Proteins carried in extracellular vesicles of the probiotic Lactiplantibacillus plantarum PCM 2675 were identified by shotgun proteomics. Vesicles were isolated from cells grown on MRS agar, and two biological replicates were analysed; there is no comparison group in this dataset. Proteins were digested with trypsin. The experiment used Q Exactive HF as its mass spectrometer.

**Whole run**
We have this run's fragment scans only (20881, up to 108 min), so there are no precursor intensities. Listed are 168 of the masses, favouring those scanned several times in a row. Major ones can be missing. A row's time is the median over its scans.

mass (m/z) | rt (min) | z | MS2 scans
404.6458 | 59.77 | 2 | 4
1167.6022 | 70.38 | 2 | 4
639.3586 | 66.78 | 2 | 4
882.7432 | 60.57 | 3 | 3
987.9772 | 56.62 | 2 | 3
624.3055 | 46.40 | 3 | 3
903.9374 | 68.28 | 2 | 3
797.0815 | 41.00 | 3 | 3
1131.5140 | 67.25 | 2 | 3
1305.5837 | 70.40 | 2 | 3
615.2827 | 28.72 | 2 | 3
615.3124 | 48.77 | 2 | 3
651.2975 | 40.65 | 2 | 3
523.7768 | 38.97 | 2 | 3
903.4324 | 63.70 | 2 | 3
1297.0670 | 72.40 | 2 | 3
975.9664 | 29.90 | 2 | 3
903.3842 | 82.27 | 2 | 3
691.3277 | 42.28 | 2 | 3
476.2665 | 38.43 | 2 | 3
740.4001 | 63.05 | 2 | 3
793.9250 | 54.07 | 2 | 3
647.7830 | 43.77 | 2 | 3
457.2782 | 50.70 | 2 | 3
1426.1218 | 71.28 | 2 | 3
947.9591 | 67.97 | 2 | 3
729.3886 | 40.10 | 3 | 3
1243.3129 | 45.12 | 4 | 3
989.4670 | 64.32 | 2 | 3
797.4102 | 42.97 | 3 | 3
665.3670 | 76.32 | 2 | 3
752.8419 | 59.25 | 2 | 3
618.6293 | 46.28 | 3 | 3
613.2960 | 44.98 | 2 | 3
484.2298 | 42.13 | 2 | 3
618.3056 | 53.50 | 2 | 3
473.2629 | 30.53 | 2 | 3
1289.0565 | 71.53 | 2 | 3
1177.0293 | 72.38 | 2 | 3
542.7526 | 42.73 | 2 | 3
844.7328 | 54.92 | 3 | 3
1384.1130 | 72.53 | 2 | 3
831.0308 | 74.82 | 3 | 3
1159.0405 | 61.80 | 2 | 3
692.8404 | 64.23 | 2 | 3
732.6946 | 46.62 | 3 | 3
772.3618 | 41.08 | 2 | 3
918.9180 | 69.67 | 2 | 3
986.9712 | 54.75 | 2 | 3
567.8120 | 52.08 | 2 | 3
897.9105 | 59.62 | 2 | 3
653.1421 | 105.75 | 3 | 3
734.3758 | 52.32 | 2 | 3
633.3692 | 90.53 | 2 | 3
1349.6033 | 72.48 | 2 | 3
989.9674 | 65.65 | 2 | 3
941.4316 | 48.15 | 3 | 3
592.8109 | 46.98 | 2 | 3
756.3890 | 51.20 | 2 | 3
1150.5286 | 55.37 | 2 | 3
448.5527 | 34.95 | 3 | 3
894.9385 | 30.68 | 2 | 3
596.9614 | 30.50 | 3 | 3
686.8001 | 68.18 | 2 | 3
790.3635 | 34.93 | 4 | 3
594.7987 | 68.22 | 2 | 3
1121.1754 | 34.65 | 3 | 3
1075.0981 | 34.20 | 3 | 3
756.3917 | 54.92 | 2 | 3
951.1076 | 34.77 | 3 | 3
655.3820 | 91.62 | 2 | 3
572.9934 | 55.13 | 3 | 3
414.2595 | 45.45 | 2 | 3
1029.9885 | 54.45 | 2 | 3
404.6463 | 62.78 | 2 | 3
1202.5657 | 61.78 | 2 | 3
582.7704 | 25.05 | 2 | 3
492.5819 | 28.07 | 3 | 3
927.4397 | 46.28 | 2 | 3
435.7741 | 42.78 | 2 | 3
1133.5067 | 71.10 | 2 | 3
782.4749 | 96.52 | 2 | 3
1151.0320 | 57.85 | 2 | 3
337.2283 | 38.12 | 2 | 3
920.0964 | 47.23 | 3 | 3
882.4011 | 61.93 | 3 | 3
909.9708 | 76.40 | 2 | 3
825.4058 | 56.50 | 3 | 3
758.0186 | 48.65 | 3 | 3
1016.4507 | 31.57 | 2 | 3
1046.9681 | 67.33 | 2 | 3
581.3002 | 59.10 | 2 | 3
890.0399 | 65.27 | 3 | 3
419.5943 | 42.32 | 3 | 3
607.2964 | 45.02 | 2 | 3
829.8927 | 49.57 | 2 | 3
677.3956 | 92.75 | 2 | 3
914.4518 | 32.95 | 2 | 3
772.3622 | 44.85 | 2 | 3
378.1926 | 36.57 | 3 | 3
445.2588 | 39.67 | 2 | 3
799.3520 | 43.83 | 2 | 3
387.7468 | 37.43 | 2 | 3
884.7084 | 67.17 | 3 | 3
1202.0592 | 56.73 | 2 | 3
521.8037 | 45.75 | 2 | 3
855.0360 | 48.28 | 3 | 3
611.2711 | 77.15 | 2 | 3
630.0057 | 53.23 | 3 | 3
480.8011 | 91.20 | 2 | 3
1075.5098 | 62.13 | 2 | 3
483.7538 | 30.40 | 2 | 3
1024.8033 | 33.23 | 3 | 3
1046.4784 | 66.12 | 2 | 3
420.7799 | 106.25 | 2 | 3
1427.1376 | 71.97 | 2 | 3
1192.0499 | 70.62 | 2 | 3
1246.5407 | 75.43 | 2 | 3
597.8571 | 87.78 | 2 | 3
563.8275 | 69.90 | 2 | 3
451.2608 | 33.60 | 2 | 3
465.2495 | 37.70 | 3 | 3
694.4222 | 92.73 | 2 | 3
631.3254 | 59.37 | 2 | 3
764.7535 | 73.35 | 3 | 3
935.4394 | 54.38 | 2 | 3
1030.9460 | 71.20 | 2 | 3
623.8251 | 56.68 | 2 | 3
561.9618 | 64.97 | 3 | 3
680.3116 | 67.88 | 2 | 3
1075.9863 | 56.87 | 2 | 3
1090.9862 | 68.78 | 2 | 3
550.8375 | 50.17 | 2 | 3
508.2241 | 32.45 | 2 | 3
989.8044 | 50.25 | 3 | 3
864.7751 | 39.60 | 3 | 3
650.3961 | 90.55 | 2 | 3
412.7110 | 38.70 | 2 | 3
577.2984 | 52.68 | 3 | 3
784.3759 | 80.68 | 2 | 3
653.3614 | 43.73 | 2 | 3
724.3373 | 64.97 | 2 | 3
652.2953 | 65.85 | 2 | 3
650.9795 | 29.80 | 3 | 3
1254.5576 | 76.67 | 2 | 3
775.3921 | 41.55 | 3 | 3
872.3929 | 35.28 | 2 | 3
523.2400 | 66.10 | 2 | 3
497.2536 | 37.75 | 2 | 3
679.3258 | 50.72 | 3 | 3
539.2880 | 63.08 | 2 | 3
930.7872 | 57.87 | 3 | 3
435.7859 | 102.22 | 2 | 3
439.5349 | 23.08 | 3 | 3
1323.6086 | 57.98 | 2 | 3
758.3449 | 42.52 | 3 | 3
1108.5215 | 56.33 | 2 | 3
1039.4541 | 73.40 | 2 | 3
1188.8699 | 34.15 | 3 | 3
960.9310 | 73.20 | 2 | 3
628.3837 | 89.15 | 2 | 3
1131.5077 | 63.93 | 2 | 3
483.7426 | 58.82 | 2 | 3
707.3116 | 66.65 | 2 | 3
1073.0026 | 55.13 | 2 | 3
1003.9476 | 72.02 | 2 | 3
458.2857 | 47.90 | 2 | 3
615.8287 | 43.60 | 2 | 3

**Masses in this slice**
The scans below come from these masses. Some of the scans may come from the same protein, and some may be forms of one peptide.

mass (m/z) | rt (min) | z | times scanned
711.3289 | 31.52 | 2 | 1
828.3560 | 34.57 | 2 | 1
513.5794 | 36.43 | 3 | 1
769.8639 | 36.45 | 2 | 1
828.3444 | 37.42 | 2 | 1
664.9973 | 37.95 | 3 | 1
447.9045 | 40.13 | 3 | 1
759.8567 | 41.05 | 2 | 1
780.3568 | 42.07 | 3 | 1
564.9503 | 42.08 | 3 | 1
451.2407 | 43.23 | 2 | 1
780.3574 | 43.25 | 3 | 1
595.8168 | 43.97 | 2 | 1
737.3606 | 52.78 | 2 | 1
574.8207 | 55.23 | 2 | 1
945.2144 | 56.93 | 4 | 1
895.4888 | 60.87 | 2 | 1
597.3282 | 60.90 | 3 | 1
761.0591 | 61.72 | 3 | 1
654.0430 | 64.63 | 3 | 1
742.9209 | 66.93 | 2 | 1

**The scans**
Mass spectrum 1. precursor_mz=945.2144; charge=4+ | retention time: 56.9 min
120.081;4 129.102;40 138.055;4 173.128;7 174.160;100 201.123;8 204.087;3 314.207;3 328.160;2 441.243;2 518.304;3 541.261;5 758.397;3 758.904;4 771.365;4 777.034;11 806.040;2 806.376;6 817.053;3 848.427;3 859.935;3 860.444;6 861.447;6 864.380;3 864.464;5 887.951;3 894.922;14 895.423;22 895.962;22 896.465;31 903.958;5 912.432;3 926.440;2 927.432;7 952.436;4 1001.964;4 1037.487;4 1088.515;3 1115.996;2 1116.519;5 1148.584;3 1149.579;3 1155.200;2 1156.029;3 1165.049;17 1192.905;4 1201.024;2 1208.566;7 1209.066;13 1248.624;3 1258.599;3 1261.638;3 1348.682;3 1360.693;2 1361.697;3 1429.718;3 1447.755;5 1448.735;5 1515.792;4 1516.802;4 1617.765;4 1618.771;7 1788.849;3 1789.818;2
Marked peaks:
1788.85  y16
894.92  y16 2+
952.44  y17 2+
1001.96  y18 2+
1037.49  y19 2+
1116.52  y21 2+
1165.05  y22 2+
777.03  y22 3+
1208.57  y23 2+
806.04  y23 3+
201.12  b2
314.21  b3
1261.64  b13
129.10  y1-H2O
1429.72  b15-H2O
173.13  a2
541.26  int(PGTAVD)
120.08  F immonium
806.38  y23 3+ isotope
895.42  y16 2+ isotope
1209.07  y23 2+ isotope
Candidate sequences:
- TVLADGSKPASSFVSPGTAVDPTTNRDFSAETSFSTK isolated at M+2 (0.90)
Source protein: Peptide ABC transporter substrate-binding protein (D6U17_12215, A0AB37RGI8, Lactiplantibacillus pentosus)

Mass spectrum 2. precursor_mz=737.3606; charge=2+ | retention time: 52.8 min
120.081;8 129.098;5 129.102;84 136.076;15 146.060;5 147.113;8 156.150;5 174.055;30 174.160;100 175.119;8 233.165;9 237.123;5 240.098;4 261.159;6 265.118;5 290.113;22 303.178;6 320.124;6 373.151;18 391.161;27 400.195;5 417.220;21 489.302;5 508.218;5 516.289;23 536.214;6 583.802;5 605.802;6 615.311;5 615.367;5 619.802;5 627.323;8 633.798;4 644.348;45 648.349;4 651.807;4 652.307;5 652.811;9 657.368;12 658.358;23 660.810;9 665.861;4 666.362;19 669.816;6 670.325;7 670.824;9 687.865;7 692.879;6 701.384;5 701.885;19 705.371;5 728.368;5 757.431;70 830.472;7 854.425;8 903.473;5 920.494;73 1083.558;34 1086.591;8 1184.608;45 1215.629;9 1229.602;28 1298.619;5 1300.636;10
Marked peaks:
175.12  y1
303.18  y2
417.22  y3
516.29  y4
644.35  y5
757.43  y6
920.49  y7
1083.56  y8
1184.61  y9
290.11  b2
391.16  b3
400.20  y3-NH3
627.32  y5-NH3
903.47  y7-NH3
583.80  y9-H2O 2+
373.15  b3-H2O
536.21  b4-H2O
237.12  int(TY-CO)
265.12  int(TY)
320.12  int(W(diox)T)
136.08  Y immonium
Candidate sequences:
- AW(diox)TYYLQVNQR (0.90)
Source protein: Peptide ABC transporter substrate-binding protein (D6U17_12215, A0AB37RGI8, Lactiplantibacillus pentosus)

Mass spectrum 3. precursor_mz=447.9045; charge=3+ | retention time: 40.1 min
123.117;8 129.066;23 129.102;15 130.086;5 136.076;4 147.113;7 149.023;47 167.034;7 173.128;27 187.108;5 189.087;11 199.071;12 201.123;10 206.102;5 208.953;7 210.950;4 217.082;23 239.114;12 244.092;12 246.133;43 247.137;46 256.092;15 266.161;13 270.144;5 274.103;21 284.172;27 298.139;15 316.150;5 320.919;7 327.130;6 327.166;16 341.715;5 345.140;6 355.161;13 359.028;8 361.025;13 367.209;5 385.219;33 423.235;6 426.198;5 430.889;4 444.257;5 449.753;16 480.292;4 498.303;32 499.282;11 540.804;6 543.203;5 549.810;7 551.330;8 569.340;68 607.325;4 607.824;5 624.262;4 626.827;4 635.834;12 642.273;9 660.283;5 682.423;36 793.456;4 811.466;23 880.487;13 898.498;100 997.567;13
Marked peaks:
147.11  y1
284.17  y2
385.22  y3
498.30  y4
569.34  y5
682.42  y6
341.72  y6 2+
811.47  y7
898.50  y8
449.75  y8 2+
997.57  y9
499.28  y9 2+
549.81  y10 2+
607.33  y11 2+
635.83  y12 2+
129.07  b2
244.09  b3
345.14  b4
660.28  b7
129.10  y1-H2O
130.09  y1-NH3
266.16  y2-H2O
367.21  y3-H2O
480.29  y4-H2O
551.33  y5-H2O
793.46  y7-H2O
880.49  y8-H2O
540.80  y10-H2O 2+
626.83  y12-H2O 2+
327.13  b4-H2O
426.20  b5-H2O
642.27  b7-H2O
173.13  int(TV-CO)
187.11  int(VS)
189.09  int(DT-CO)
199.07  int(DT-H2O)
201.12  int(TV)
217.08  int(DT)
239.11  int(TH)
256.09  int(GDT-H2O)
274.10  int(GDT)
298.14  int(DTV-H2O)
316.15  int(DTV)
423.24  int(ALTH)
607.82  y11 2+ isotope
Candidate sequences:
- AGDTVSEIALTHK (0.99)
Source protein: Aggregation promoting factor (Lp19_0031, A0A165SD83, Lactiplantibacillus plantarum)

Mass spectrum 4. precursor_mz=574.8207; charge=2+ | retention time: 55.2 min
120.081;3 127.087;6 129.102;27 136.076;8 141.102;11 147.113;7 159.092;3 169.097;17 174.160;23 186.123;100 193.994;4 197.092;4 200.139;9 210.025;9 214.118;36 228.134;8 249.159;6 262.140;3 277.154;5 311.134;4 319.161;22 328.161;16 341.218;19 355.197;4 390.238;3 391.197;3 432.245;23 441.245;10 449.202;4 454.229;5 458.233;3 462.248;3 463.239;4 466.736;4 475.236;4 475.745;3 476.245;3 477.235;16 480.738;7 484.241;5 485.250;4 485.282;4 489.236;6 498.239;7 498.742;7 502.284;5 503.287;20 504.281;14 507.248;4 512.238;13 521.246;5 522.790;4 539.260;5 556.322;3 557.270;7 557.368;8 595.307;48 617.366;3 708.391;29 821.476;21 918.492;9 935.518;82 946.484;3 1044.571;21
Marked peaks:
147.11  y1
262.14  y2
319.16  y3
432.25  y4
595.31  y5
708.39  y6
821.48  y7
935.52  y8
214.12  b2
328.16  b3
441.25  b4
129.10  y1-H2O
918.49  y8-NH3
197.09  b2-NH3
311.13  b3-NH3
186.12  a2
200.14  int(NL-CO)
228.13  int(NL)
249.16  int(IY-CO)
277.15  int(IY)
341.22  int(NLI)
390.24  int(LIY)
449.20  int(YIGD)
504.28  int(NLIY)
136.08  Y immonium
Candidate sequences:
- NVNLIYIGDK (0.99)
Source protein: Aggregation promoting factor (Lp19_0031, A0A165SD83, Lactiplantibacillus plantarum)

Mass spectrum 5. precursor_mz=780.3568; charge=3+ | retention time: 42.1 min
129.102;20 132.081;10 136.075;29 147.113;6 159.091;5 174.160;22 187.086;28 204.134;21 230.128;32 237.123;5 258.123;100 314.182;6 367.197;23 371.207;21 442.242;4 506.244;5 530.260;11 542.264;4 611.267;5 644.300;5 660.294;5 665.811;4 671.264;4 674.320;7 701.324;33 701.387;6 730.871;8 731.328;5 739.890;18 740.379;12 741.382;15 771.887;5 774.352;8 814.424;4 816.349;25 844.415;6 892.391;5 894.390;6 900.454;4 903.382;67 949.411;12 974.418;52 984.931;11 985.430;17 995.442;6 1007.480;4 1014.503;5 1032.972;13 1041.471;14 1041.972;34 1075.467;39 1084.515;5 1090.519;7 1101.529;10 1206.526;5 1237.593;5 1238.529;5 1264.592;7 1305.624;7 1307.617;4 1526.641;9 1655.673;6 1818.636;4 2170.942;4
Marked peaks:
147.11  y1
204.13  y2
367.20  y3
530.26  y4
644.30  y5
701.32  y6
816.35  y7
903.38  y8
974.42  y9
1075.47  y10
1238.53  y11
1526.64  y15
1655.67  y16
892.39  y17 2+
949.41  y18 2+
984.93  y19 2+
1041.47  y20 2+
258.12  b2
371.21  b3
442.24  b4
900.45  b8
1014.50  b10
1101.53  b11
1264.59  b12
129.10  y1-H2O
542.26  b11-H2O 2+
674.32  b13-H2O 2+
230.13  a2
774.35  prec-H2O 3+
314.18  int(ANK)
136.08  Y immonium
159.09  W immonium
985.43  y19 2+ isotope
Candidate sequences:
- AWIANKESGGSYTASN(deam)GNYYGK (0.99)
Source protein: Aggregation promoting factor (Lp19_0031, A0A165SD83, Lactiplantibacillus plantarum)

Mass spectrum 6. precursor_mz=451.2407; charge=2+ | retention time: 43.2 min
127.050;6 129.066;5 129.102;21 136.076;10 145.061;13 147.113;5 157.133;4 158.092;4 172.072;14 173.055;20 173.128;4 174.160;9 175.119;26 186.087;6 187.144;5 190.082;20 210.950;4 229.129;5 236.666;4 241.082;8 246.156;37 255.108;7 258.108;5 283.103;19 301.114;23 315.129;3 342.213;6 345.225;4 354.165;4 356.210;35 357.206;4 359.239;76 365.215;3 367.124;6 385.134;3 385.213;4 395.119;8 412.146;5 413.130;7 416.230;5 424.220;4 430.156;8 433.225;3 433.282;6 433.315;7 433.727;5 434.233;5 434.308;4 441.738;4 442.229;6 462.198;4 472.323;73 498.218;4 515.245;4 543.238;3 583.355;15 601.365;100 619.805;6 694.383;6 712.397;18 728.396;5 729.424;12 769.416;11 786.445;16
Marked peaks:
175.12  y1
246.16  y2
359.24  y3
472.32  y4
236.67  y4 2+
601.37  y5
729.42  y6
365.22  y6 2+
786.45  y7
173.06  b2
301.11  b3
430.16  b4
543.24  b5
158.09  y1-NH3
229.13  y2-NH3
342.21  y3-NH3
583.36  y5-H2O
712.40  y6-NH3
356.21  y6-H2O 2+
769.42  y7-NH3
385.21  y7-NH3 2+
283.10  b3-H2O
412.15  b4-H2O
413.13  b4-NH3
145.06  a2
515.25  a5
186.09  int(GQ)
258.11  int(QE)
315.13  int(GQE)
Candidate sequences:
- N(deam)GQEILAR (0.99)
Source protein: Stress response regulator gls24 homolog (JH395_11330, A0A0G9FFK6, Lactiplantibacillus plantarum)

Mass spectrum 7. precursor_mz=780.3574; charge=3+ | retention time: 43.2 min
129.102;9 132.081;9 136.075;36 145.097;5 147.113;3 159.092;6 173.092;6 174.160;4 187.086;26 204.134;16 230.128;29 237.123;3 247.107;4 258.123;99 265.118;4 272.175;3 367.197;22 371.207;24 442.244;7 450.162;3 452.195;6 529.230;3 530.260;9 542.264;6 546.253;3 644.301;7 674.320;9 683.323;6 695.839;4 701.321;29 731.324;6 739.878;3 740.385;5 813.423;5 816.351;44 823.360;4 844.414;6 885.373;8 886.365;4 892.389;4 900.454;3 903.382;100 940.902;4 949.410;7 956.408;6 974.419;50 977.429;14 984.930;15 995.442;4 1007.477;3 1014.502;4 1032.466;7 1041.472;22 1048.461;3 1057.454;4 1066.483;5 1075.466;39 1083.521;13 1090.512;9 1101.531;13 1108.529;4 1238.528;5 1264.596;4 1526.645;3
Same precursor as scan 5. Recurring here: scan 5's y9, y10, y11, y15, y17 2+, y18 2+, y19 2+ and y20 2+.
Marked peaks:
147.11  y1
204.13  y2
367.20  y3
530.26  y4
644.30  y5
701.32  y6
816.35  y7
903.38  y8
452.20  y8 2+
974.42  y9
1075.47  y10
1238.53  y11
1526.65  y15
892.39  y17 2+
949.41  y18 2+
984.93  y19 2+
1041.47  y20 2+
258.12  b2
371.21  b3
442.24  b4
813.42  b7
900.45  b8
1014.50  b10
1101.53  b11
1264.60  b12
683.32  b13 2+
129.10  y1-H2O
885.37  y8-H2O
956.41  y9-H2O
1057.45  y10-H2O
529.23  y10-H2O 2+
940.90  y18-NH3 2+
1032.47  y20-H2O 2+
1083.52  b11-H2O
542.26  b11-H2O 2+
674.32  b13-H2O 2+
230.13  a2
145.10  int(TA-CO)
173.09  int(TA)
237.12  int(YT-CO)
247.11  int(YT-H2O)
265.12  int(YT)
450.16  int(N(deam)GNY)
136.08  Y immonium
159.09  W immonium
Candidate sequences:
- AWIANKESGGSYTASN(deam)GNYYGK (0.99)
Source protein: Aggregation promoting factor (Lp19_0031, A0A165SD83, Lactiplantibacillus plantarum)

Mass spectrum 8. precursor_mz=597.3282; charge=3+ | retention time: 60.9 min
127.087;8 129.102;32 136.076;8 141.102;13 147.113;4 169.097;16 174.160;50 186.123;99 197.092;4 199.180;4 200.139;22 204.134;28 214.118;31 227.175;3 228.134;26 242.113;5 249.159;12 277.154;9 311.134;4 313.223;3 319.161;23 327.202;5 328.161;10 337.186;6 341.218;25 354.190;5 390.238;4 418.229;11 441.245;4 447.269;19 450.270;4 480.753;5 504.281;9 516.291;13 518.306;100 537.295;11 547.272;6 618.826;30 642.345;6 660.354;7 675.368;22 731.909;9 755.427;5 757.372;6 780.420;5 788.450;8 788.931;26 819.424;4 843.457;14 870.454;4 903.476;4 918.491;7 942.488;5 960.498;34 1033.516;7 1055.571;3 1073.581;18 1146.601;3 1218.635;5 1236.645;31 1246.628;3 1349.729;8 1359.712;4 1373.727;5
Against scan 4, this peptide measures about 641.34 Da heavier. Recurring here: scan 4's b2, b3, b4 and y1. Shifted by that mass: scan 4's y2 to 903.48 (y8 here), y3 to 960.50 (y9 here), y4 to 1073.58 (y10 here), y5 to 1236.65 (y11 here), y6 to 1349.73 (y12 here).
Marked peaks:
147.11  y1
204.13  y2
319.16  y3
418.23  y4
547.27  y5
660.35  y6
788.45  y7
903.48  y8
960.50  y9
480.75  y9 2+
1073.58  y10
537.30  y10 2+
1236.65  y11
618.83  y11 2+
1349.73  y12
675.37  y12 2+
731.91  y13 2+
788.93  y14 2+
214.12  b2
328.16  b3
441.25  b4
129.10  y1-H2O
642.35  y6-H2O
942.49  y9-H2O
1055.57  y10-H2O
1218.64  y11-H2O
780.42  y14-NH3 2+
197.09  b2-NH3
311.13  b3-NH3
186.12  a2
199.18  int(LI-CO)
200.14  int(NL-CO)
227.18  int(LI)
228.13  int(NL)
249.16  int(IY-CO)
277.15  int(IY)
327.20  int(VNL)
341.22  int(NLI)
390.24  int(LIY)
504.28  int(NLIY)
136.08  Y immonium
Candidate sequences:
- NVNLIYIGDKLEVN(deam)GK (0.99)
Source protein: Aggregation promoting factor (Lp19_0031, A0A165SD83, Lactiplantibacillus plantarum)

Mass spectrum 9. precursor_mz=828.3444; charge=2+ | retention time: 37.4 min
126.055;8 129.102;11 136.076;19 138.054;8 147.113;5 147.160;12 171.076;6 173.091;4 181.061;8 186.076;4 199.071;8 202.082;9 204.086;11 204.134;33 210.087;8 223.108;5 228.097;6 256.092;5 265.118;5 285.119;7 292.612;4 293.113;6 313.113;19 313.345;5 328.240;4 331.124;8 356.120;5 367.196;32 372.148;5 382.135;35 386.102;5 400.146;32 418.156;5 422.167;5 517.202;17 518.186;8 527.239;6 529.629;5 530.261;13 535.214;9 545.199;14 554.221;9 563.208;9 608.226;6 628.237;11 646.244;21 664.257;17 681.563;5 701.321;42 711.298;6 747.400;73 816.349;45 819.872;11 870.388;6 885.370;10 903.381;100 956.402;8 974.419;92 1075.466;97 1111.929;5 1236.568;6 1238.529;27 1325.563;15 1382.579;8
Relative to scan 5, the neutral mass is about 683.37 Da lighter. The peaks in common include that scan's y3, y4, y6, y7, y8, y9, y10 and y11. Shifted by that mass: scan 5's b10 to 331.12 (b4 here), b11 to 418.16 (b5 here).
Marked peaks:
147.11  y1
204.13  y2
367.20  y3
530.26  y4
701.32  y6
816.35  y7
903.38  y8
974.42  y9
1075.47  y10
1238.53  y11
1325.56  y12
1382.58  y13
331.12  b4
418.16  b5
129.10  y1-H2O
885.37  y8-H2O
956.40  y9-H2O
711.30  y14-H2O 2+
199.07  b2-H2O
256.09  b3-H2O
313.11  b4-H2O
400.15  b5-H2O
563.21  b6-H2O
664.26  b7-H2O
173.09  int(TA)
202.08  int(SGG)
265.12  int(YT)
136.08  Y immonium
Candidate sequences:
- ESGGSYTASN(deam)GNYYGK (0.99)
Source protein: Aggregation promoting factor (Lp19_0031, A0A165SD83, Lactiplantibacillus plantarum)

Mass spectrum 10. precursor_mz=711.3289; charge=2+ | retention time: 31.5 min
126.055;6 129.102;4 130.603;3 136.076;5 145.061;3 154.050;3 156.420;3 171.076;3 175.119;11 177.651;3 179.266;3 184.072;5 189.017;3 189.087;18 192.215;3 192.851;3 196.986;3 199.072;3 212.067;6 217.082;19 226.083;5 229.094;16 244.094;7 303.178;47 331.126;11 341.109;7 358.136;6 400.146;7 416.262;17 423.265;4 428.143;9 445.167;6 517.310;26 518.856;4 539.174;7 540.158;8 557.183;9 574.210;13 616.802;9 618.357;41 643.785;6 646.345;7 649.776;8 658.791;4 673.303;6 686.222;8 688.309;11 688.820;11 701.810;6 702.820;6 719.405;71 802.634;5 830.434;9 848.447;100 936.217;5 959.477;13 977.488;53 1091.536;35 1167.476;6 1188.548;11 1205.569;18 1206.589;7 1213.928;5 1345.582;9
Marked peaks:
175.12  y1
303.18  y3
416.26  y4
517.31  y5
618.36  y6
719.41  y7
848.45  y8
977.49  y9
1091.54  y10
1205.57  y11
217.08  b2
331.13  b3
445.17  b4
574.21  b5
830.43  y8-H2O
959.48  y9-H2O
1188.55  y11-NH3
199.07  b2-H2O
428.14  b4-NH3
557.18  b5-NH3
686.22  b6-NH3
189.09  a2
702.82  prec-NH3 2+
226.08  int(EN-H2O)
229.09  int(NN)
244.09  int(EN)
358.14  int(ENN)
Candidate sequences:
- SENNEETTTIGAR (0.99)
Source protein: Helix-turn-helix domain-containing protein (JH395_05490, A0A166J7K5, Lactiplantibacillus plantarum)

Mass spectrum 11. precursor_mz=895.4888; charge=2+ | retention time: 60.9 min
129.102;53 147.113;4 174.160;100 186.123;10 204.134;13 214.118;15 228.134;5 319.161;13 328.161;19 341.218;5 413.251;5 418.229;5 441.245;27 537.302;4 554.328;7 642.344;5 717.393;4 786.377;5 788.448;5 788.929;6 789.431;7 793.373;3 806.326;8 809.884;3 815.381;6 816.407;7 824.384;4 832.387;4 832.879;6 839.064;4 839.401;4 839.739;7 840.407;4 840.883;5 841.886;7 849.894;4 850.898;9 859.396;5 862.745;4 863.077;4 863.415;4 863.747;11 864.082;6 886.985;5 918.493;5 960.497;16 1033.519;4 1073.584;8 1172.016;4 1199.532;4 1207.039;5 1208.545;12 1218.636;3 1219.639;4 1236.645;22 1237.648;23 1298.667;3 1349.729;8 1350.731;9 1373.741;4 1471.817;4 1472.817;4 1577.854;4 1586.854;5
Same neutral mass as scan 8, at another charge and at about the same time. The peaks in common include scan 8's y3, y4, y7, y9, y10, y11, y12 and y14 2+.
Marked peaks:
147.11  y1
204.13  y2
319.16  y3
418.23  y4
788.45  y7
960.50  y9
1073.58  y10
1236.65  y11
1349.73  y12
788.93  y14 2+
214.12  b2
328.16  b3
441.25  b4
554.33  b5
717.39  b6
1471.82  b13
1586.85  b14
129.10  y1-H2O
642.34  y6-H2O
1218.64  y11-H2O
186.12  a2
413.25  a4
341.22  int(NLI)
789.43  y14 2+ isotope
1219.64  y11-H2O isotope
1237.65  y11 isotope
1350.73  y12 isotope
1472.82  b13 isotope
Candidate sequences:
- NVNLIYIGDKLEVN(deam)GK (0.99)
Source protein: Aggregation promoting factor (Lp19_0031, A0A165SD83, Lactiplantibacillus plantarum)

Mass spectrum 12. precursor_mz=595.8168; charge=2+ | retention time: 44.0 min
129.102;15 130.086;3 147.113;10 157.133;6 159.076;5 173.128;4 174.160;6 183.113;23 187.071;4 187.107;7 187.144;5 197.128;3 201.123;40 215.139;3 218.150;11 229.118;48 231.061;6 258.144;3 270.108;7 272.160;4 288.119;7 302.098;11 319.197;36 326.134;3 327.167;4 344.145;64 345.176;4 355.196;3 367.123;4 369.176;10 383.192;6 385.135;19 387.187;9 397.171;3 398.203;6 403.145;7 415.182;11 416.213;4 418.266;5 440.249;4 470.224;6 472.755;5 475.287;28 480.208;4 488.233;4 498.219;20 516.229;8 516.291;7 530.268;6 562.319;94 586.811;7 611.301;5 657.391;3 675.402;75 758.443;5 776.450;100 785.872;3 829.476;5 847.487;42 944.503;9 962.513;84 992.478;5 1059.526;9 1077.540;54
Marked peaks:
147.11  y1
218.15  y2
319.20  y3
418.27  y4
475.29  y5
562.32  y6
675.40  y7
776.45  y8
847.49  y9
962.51  y10
1077.54  y11
229.12  b2
344.15  b3
415.18  b4
516.23  b5
129.10  y1-H2O
130.09  y1-NH3
657.39  y7-H2O
758.44  y8-H2O
829.48  y9-H2O
944.50  y10-H2O
472.76  y10-H2O 2+
1059.53  y11-H2O
530.27  y11-H2O 2+
326.13  b3-H2O
397.17  b4-H2O
498.22  b5-H2O
611.30  b6-H2O
201.12  a2
387.19  a4
488.23  a5
586.81  prec-H2O 2+
159.08  int(DA-CO)
187.07  int(DA)
187.14  int(TI-CO)
197.13  int(TI-H2O)
215.14  int(TI)
231.06  int(DD)
258.14  int(ISG)
270.11  int(DAT-H2O)
272.16  int(VTA)
288.12  int(DAT)
302.10  int(DDA)
345.18  int(SGVT)
403.15  int(DDAT)
Candidate sequences:
- LDDATISGVTAK (0.99)
Source protein: Peptide ABC transporter substrate-binding protein (D6U17_12215, A0AB37RGI8, Lactiplantibacillus pentosus)

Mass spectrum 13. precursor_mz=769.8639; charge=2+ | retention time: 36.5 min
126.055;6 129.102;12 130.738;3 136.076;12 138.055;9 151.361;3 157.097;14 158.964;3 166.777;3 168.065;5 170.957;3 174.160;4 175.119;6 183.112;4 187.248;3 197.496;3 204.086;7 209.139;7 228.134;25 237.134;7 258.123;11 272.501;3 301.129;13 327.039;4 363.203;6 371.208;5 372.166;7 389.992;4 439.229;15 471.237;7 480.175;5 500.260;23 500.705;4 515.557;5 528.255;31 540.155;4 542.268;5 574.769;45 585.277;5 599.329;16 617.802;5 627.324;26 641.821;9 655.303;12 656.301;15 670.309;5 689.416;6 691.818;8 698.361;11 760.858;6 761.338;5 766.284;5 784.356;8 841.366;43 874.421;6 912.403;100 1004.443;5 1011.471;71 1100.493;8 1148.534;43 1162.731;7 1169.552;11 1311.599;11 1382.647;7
Marked peaks:
175.12  y1
439.23  y3
655.30  y5
841.37  y7
912.40  y8
1011.47  y9
1148.53  y10
574.77  y10 2+
1311.60  y11
656.30  y11 2+
691.82  y12 2+
157.10  b2
228.13  b3
528.26  b5
627.32  b6
698.36  b7
1100.49  b11
129.10  a2
500.26  a5
599.33  a6
760.86  prec-H2O 2+
209.14  int(HV-CO)
237.13  int(HV)
301.13  int(YH)
372.17  int(AYH)
471.24  int(VAYH)
136.08  Y immonium
Candidate sequences:
- GVAYHVAGETDYTR (0.99)
Source protein: Peptide ABC transporter substrate-binding protein (D6U17_12215, A0AB37RGI8, Lactiplantibacillus pentosus)

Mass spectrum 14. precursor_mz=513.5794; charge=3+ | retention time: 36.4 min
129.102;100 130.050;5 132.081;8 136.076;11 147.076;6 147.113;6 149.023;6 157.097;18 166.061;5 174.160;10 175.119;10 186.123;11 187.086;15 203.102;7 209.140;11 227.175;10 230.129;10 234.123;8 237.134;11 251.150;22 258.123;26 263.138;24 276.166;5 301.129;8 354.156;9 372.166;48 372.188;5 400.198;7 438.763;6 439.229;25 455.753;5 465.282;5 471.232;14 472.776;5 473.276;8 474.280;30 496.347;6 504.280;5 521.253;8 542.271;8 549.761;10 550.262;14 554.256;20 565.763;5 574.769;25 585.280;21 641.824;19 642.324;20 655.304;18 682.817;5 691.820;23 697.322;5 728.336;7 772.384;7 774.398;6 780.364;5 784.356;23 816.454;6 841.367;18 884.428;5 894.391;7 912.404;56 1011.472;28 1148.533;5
The same neutral mass as scan 13, in a different charge state and at about the same time. The peaks in common include that scan's y3, y5, y7, y8, y9, y10, y10 2+ and y12 2+.
Marked peaks:
175.12  y1
276.17  y2
439.23  y3
554.26  y4
655.30  y5
841.37  y7
912.40  y8
1011.47  y9
1148.53  y10
574.77  y10 2+
691.82  y12 2+
157.10  b2
884.43  b9
894.39  y8-H2O
565.76  y10-H2O 2+
129.10  a2
209.14  int(HV-CO)
237.13  int(HV)
301.13  int(YH)
372.17  int(AYH)
400.20  int(YHV)
471.23  int(VAYH)
136.08  Y immonium
Candidate sequences:
- GVAYHVAGETDYTR (0.99)
Source protein: Peptide ABC transporter substrate-binding protein (D6U17_12215, A0AB37RGI8, Lactiplantibacillus pentosus)

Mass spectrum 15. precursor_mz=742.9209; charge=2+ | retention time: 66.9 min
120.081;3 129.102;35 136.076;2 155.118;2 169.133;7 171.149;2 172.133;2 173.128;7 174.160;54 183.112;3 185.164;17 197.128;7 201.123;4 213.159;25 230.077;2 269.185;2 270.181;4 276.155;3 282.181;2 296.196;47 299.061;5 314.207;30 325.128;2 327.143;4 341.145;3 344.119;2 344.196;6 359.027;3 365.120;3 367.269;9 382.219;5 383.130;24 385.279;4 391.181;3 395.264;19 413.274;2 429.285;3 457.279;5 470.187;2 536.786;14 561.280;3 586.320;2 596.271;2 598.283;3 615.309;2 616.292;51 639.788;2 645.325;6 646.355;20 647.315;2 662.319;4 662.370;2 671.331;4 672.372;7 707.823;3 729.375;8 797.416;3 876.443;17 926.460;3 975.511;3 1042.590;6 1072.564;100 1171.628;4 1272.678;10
Marked peaks:
276.16  y2
391.18  y3
616.29  y5
729.38  y6
876.44  y7
975.51  y8
1072.56  y9
536.79  y9 2+
1171.63  y10
586.32  y10 2+
1272.68  y11
213.16  b2
314.21  b3
413.27  b4
129.10  y1-H2O
598.28  y5-H2O
296.20  b3-H2O
395.26  b4-H2O
185.16  a2
385.28  a4
169.13  int(VP-CO)
173.13  int(VT-CO)
183.11  int(VT-H2O)
197.13  int(VP)
201.12  int(VT)
341.15  int(PQD)
344.20  int(PVF)
457.28  int(PVFL)
470.19  int(PQDE)
120.08  F immonium
Candidate sequences:
- LVTVPVFLPQDEK (0.99)
Source protein: Peptide ABC transporter substrate-binding protein (D6U17_12215, A0AB37RGI8, Lactiplantibacillus pentosus)

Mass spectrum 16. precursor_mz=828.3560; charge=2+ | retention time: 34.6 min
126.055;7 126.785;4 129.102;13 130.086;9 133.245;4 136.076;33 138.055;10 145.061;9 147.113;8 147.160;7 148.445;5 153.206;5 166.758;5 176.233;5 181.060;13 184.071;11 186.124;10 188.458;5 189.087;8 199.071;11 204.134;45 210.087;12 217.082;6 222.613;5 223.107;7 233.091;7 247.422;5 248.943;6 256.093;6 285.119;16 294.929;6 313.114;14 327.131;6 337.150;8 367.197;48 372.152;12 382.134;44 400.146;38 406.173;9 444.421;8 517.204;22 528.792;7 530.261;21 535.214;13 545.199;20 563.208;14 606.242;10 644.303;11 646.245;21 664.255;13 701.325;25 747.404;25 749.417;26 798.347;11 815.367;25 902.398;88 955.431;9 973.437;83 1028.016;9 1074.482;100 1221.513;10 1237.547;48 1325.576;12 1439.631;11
Marked peaks:
147.11  y1
204.13  y2
367.20  y3
530.26  y4
644.30  y5
701.33  y6
815.37  y7
902.40  y8
973.44  y9
1074.48  y10
1237.55  y11
217.08  b2
129.10  y1-H2O
130.09  y1-NH3
186.12  y2-H2O
798.35  y7-NH3
955.43  y9-H2O
199.07  b2-H2O
256.09  b3-H2O
313.11  b4-H2O
400.15  b5-H2O
563.21  b6-H2O
664.26  b7-H2O
189.09  a2
145.06  int(SG)
327.13  int(YY)
136.08  Y immonium
Candidate sequences:
- ESGGSYTASNGNYYGK isolated at M+1 (0.99)
Source protein: Aggregation promoting factor (Lp19_0031, A0A165SD83, Lactiplantibacillus plantarum)

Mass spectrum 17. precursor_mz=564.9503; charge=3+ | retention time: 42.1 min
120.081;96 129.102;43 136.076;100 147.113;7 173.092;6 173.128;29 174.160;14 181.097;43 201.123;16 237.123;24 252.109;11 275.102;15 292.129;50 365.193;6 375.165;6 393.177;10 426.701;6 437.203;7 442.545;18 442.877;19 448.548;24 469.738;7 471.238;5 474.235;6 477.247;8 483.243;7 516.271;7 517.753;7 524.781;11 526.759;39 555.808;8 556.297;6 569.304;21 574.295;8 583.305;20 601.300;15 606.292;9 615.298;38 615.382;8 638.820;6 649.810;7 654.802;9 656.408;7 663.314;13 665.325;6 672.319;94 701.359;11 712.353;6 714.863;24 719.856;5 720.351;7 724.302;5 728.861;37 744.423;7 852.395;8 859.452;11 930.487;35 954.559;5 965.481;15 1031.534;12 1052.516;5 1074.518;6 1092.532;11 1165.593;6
Marked peaks:
237.12  y2
701.36  y13 2+
292.13  b2
393.18  b3
1092.53  b10
615.30  b11 2+
672.32  b12 2+
728.86  b13 2+
275.10  b2-NH3
375.17  b3-H2O
474.24  b4-H2O
1074.52  b10-H2O
606.29  b11-H2O 2+
663.31  b12-H2O 2+
719.86  b13-H2O 2+
720.35  b13-NH3 2+
173.09  int(TA)
173.13  int(TV-CO)
201.12  int(TV)
252.11  int(HN)
365.19  int(HNL)
120.08  F immonium
136.08  Y immonium
Candidate sequences:
- YQTVKDANTAHNLFA (0.90)
Source protein: Peptide ABC transporter substrate-binding protein (D6U17_12215, A0AB37RGI8, Lactiplantibacillus pentosus)

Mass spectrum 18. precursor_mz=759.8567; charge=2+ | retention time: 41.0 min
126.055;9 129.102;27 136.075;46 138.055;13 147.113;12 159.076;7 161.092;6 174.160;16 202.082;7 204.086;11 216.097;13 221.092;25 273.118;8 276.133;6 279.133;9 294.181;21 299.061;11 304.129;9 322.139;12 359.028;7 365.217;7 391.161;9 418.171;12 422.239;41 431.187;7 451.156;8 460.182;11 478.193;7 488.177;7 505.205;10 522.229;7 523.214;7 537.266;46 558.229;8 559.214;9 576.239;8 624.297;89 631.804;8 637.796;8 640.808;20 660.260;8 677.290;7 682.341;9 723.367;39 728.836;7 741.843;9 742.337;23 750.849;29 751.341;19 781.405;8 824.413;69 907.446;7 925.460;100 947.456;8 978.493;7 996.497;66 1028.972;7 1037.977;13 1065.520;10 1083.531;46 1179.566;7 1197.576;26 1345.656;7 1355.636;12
Marked peaks:
147.11  y1
294.18  y2
365.22  y3
422.24  y4
537.27  y5
624.30  y6
723.37  y7
824.41  y8
925.46  y9
996.50  y10
1083.53  y11
1197.58  y12
1355.64  y14
221.09  b2
322.14  b3
523.21  b5
129.10  y1-H2O
907.45  y9-H2O
978.49  y10-H2O
1065.52  y11-H2O
1179.57  y12-H2O
640.81  y13-H2O 2+
304.13  b3-H2O
418.17  b4-H2O
505.21  b5-H2O
576.24  b6-H2O
677.29  b7-H2O
750.85  prec-H2O 2+
751.34  prec-NH3 2+
159.08  int(GT)
202.08  int(NS)
216.10  int(TN)
273.12  int(GTN)
276.13  int(GAF)
391.16  int(N(deam)GAF)
136.08  Y immonium
Candidate sequences:
- YGTNSATTVSN(deam)GAFK (0.99)
Source protein: Peptide ABC transporter substrate-binding protein (D6U17_12215, A0AB37RGI8, Lactiplantibacillus pentosus)

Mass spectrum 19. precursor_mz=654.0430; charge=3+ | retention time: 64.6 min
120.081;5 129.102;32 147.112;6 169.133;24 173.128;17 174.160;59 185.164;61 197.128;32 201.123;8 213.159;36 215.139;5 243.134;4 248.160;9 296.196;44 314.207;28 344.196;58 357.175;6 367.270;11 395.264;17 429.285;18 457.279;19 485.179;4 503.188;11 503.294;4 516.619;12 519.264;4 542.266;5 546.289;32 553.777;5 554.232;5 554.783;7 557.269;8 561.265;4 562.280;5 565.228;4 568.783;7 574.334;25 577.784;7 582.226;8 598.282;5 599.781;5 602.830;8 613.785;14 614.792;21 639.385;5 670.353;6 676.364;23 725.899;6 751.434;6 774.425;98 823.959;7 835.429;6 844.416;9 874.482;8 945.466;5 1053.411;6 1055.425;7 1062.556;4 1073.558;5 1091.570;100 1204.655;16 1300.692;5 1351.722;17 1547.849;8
Compared with scan 15, this peptide measures about 475.28 Da heavier. Recurring here: scan 15's b2 and b3. Shifted by that mass: scan 15's y2 to 751.43 (y6 here), y5 to 1091.57 (y9 here), y6 to 1204.66 (y10 here), y7 to 1351.72 (y11 here), y9 to 1547.85 (y13 here).
Marked peaks:
147.11  y1
248.16  y2
751.43  y6
1091.57  y9
546.29  y9 2+
1204.66  y10
602.83  y10 2+
1351.72  y11
676.36  y11 2+
725.90  y12 2+
1547.85  y13
774.43  y13 2+
823.96  y14 2+
874.48  y15 2+
213.16  b2
314.21  b3
129.10  y1-H2O
1073.56  y9-H2O
296.20  b3-H2O
395.26  b4-H2O
185.16  a2
169.13  int(VP-CO)
173.13  int(VT-CO)
197.13  int(VP)
201.12  int(VT)
344.20  int(PVF)
457.28  int(PVFL)
598.28  int(PQDEK)
120.08  F immonium
Candidate sequences:
- LVTVPVFLPQDEKFVTK (0.99)
Source protein: Peptide ABC transporter substrate-binding protein (D6U17_12215, A0AB37RGI8, Lactiplantibacillus pentosus)

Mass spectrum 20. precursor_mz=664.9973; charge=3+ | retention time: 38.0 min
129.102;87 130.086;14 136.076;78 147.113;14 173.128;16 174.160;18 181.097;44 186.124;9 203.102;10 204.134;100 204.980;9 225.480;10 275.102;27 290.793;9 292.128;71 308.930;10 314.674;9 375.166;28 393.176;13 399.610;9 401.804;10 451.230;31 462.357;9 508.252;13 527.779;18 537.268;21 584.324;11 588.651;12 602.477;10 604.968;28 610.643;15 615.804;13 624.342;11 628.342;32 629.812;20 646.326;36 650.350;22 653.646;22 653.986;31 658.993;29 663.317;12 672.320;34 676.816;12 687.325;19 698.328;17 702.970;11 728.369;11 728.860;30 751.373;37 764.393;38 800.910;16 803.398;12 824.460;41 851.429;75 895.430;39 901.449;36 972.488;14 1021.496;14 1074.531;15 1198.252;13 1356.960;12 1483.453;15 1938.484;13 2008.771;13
Compared with scan 17, the neutral mass is about 300.14 Da heavier. Shared peaks include that scan's b2, b3, b12 2+ and b13 2+. Moved by the same mass, divided by the ion's charge: that scan's y2 to 537.27 (y5 here), y13 2+ to 851.43 (y16 2+ here).
Marked peaks:
147.11  y1
204.13  y2
537.27  y5
650.35  y6
764.39  y7
901.45  y8
451.23  y8 2+
972.49  y9
629.81  y12 2+
687.33  y13 2+
751.37  y14 2+
800.91  y15 2+
851.43  y16 2+
610.64  y17 3+
292.13  b2
393.18  b3
1021.50  b9
672.32  b12 2+
728.86  b13 2+
895.43  b16 2+
129.10  y1-H2O
130.09  y1-NH3
186.12  y2-H2O
275.10  b2-NH3
375.17  b3-H2O
1074.53  b10-H2O
663.32  b12-H2O 2+
658.99  prec-H2O 3+
136.08  Y immonium
Candidate sequences:
- YQTVKDANTAHNLFADGK (0.99)
Source protein: Peptide ABC transporter substrate-binding protein (D6U17_12215, A0AB37RGI8, Lactiplantibacillus pentosus)

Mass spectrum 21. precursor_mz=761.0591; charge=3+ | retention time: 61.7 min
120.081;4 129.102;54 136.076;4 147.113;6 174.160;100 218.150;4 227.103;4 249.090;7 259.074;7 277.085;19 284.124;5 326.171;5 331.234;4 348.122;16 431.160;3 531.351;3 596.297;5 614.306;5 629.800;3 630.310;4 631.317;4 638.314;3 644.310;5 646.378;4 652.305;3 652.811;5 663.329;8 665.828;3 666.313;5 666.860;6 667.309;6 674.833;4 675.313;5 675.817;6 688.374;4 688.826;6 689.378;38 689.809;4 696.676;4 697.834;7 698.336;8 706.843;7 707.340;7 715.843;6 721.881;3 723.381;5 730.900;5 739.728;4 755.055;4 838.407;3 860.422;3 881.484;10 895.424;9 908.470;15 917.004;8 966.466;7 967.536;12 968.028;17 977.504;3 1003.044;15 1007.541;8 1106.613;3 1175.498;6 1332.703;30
Marked peaks:
147.11  y1
218.15  y2
331.23  y3
531.35  y5
646.38  y6
908.47  y8
1007.54  y9
1106.61  y10
1332.70  y12
666.86  y12 2+
730.90  y13 2+
881.48  y16 2+
917.00  y17 2+
967.54  y18 2+
1003.04  y19 2+
277.09  b2
348.12  b3
129.10  y1-H2O
259.07  b2-H2O
284.12  b3-CH4SO
431.16  b4-H2O
249.09  a2
739.73  prec-CH4SO 3+
755.06  prec-H2O 3+
326.17  int(PEV)
120.08  F immonium
Candidate sequences:
- M(ox)EATATSLKPEVVFDDTVLAK (0.99)
Source protein: Stress response regulator gls24 homolog (JH395_11330, A0A0G9FFK6, Lactiplantibacillus plantarum)

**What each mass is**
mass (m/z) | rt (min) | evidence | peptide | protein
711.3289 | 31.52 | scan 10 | SENNEETTTIGAR | Helix-turn-helix domain-containing protein (A0A166J7K5)
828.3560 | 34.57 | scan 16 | ESGGSYTASNGNYYGK isolated at M+1 | Aggregation promoting factor (A0A165SD83)
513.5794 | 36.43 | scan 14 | GVAYHVAGETDYTR | Peptide ABC transporter substrate-binding protein (A0AB37RGI8)
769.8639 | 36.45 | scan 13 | GVAYHVAGETDYTR | Peptide ABC transporter substrate-binding protein (A0AB37RGI8)
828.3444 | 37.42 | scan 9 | ESGGSYTASN(deam)GNYYGK | Aggregation promoting factor (A0A165SD83)
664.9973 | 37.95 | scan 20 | YQTVKDANTAHNLFADGK | Peptide ABC transporter substrate-binding protein (A0AB37RGI8)
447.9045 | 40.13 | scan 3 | AGDTVSEIALTHK | Aggregation promoting factor (A0A165SD83)
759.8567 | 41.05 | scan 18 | YGTNSATTVSN(deam)GAFK | Peptide ABC transporter substrate-binding protein (A0AB37RGI8)
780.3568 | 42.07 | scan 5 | AWIANKESGGSYTASN(deam)GNYYGK | Aggregation promoting factor (A0A165SD83)
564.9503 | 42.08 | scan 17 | YQTVKDANTAHNLFA | Peptide ABC transporter substrate-binding protein (A0AB37RGI8)
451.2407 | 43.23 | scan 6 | N(deam)GQEILAR | Stress response regulator gls24 homolog (A0A0G9FFK6)
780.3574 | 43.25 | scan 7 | AWIANKESGGSYTASN(deam)GNYYGK | Aggregation promoting factor (A0A165SD83)
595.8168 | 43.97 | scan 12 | LDDATISGVTAK | Peptide ABC transporter substrate-binding protein (A0AB37RGI8)
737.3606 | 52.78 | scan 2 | AW(diox)TYYLQVNQR | Peptide ABC transporter substrate-binding protein (A0AB37RGI8)
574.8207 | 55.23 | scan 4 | NVNLIYIGDK | Aggregation promoting factor (A0A165SD83)
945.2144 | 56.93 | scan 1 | TVLADGSKPASSFVSPGTAVDPTTNRDFSAETSFSTK isolated at M+2 | Peptide ABC transporter substrate-binding protein (A0AB37RGI8)
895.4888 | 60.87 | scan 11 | NVNLIYIGDKLEVN(deam)GK | Aggregation promoting factor (A0A165SD83)
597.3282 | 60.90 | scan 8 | NVNLIYIGDKLEVN(deam)GK | Aggregation promoting factor (A0A165SD83)
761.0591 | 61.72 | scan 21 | M(ox)EATATSLKPEVVFDDTVLAK | Stress response regulator gls24 homolog (A0A0G9FFK6)
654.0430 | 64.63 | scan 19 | LVTVPVFLPQDEKFVTK | Peptide ABC transporter substrate-binding protein (A0AB37RGI8)
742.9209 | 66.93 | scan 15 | LVTVPVFLPQDEK | Peptide ABC transporter substrate-binding protein (A0AB37RGI8)

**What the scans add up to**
- Scans 1, 2, 12, 13, 14, 15, 17, 18, 19 and 20: 9 peptides of Peptide ABC transporter substrate-binding protein (D6U17_12215, A0AB37RGI8, Lactiplantibacillus pentosus). These scans cover residues 162-178, 184-198, 230-259, 273-283, 309-345 and 507-520 of its 524 residues.
- Scans 3, 4, 5, 7, 8, 9, 11 and 16: 5 peptides of Aggregation promoting factor (Lp19_0031, A0A165SD83, Lactiplantibacillus plantarum). These scans cover residues 33-45, 59-74 and 261-282 of its 327 residues.
- Scans 6 and 21: 2 peptides of Stress response regulator gls24 homolog (JH395_11330, A0A0G9FFK6, Lactiplantibacillus plantarum). These scans cover residues 1-21 and 82-89 of its 146 residues.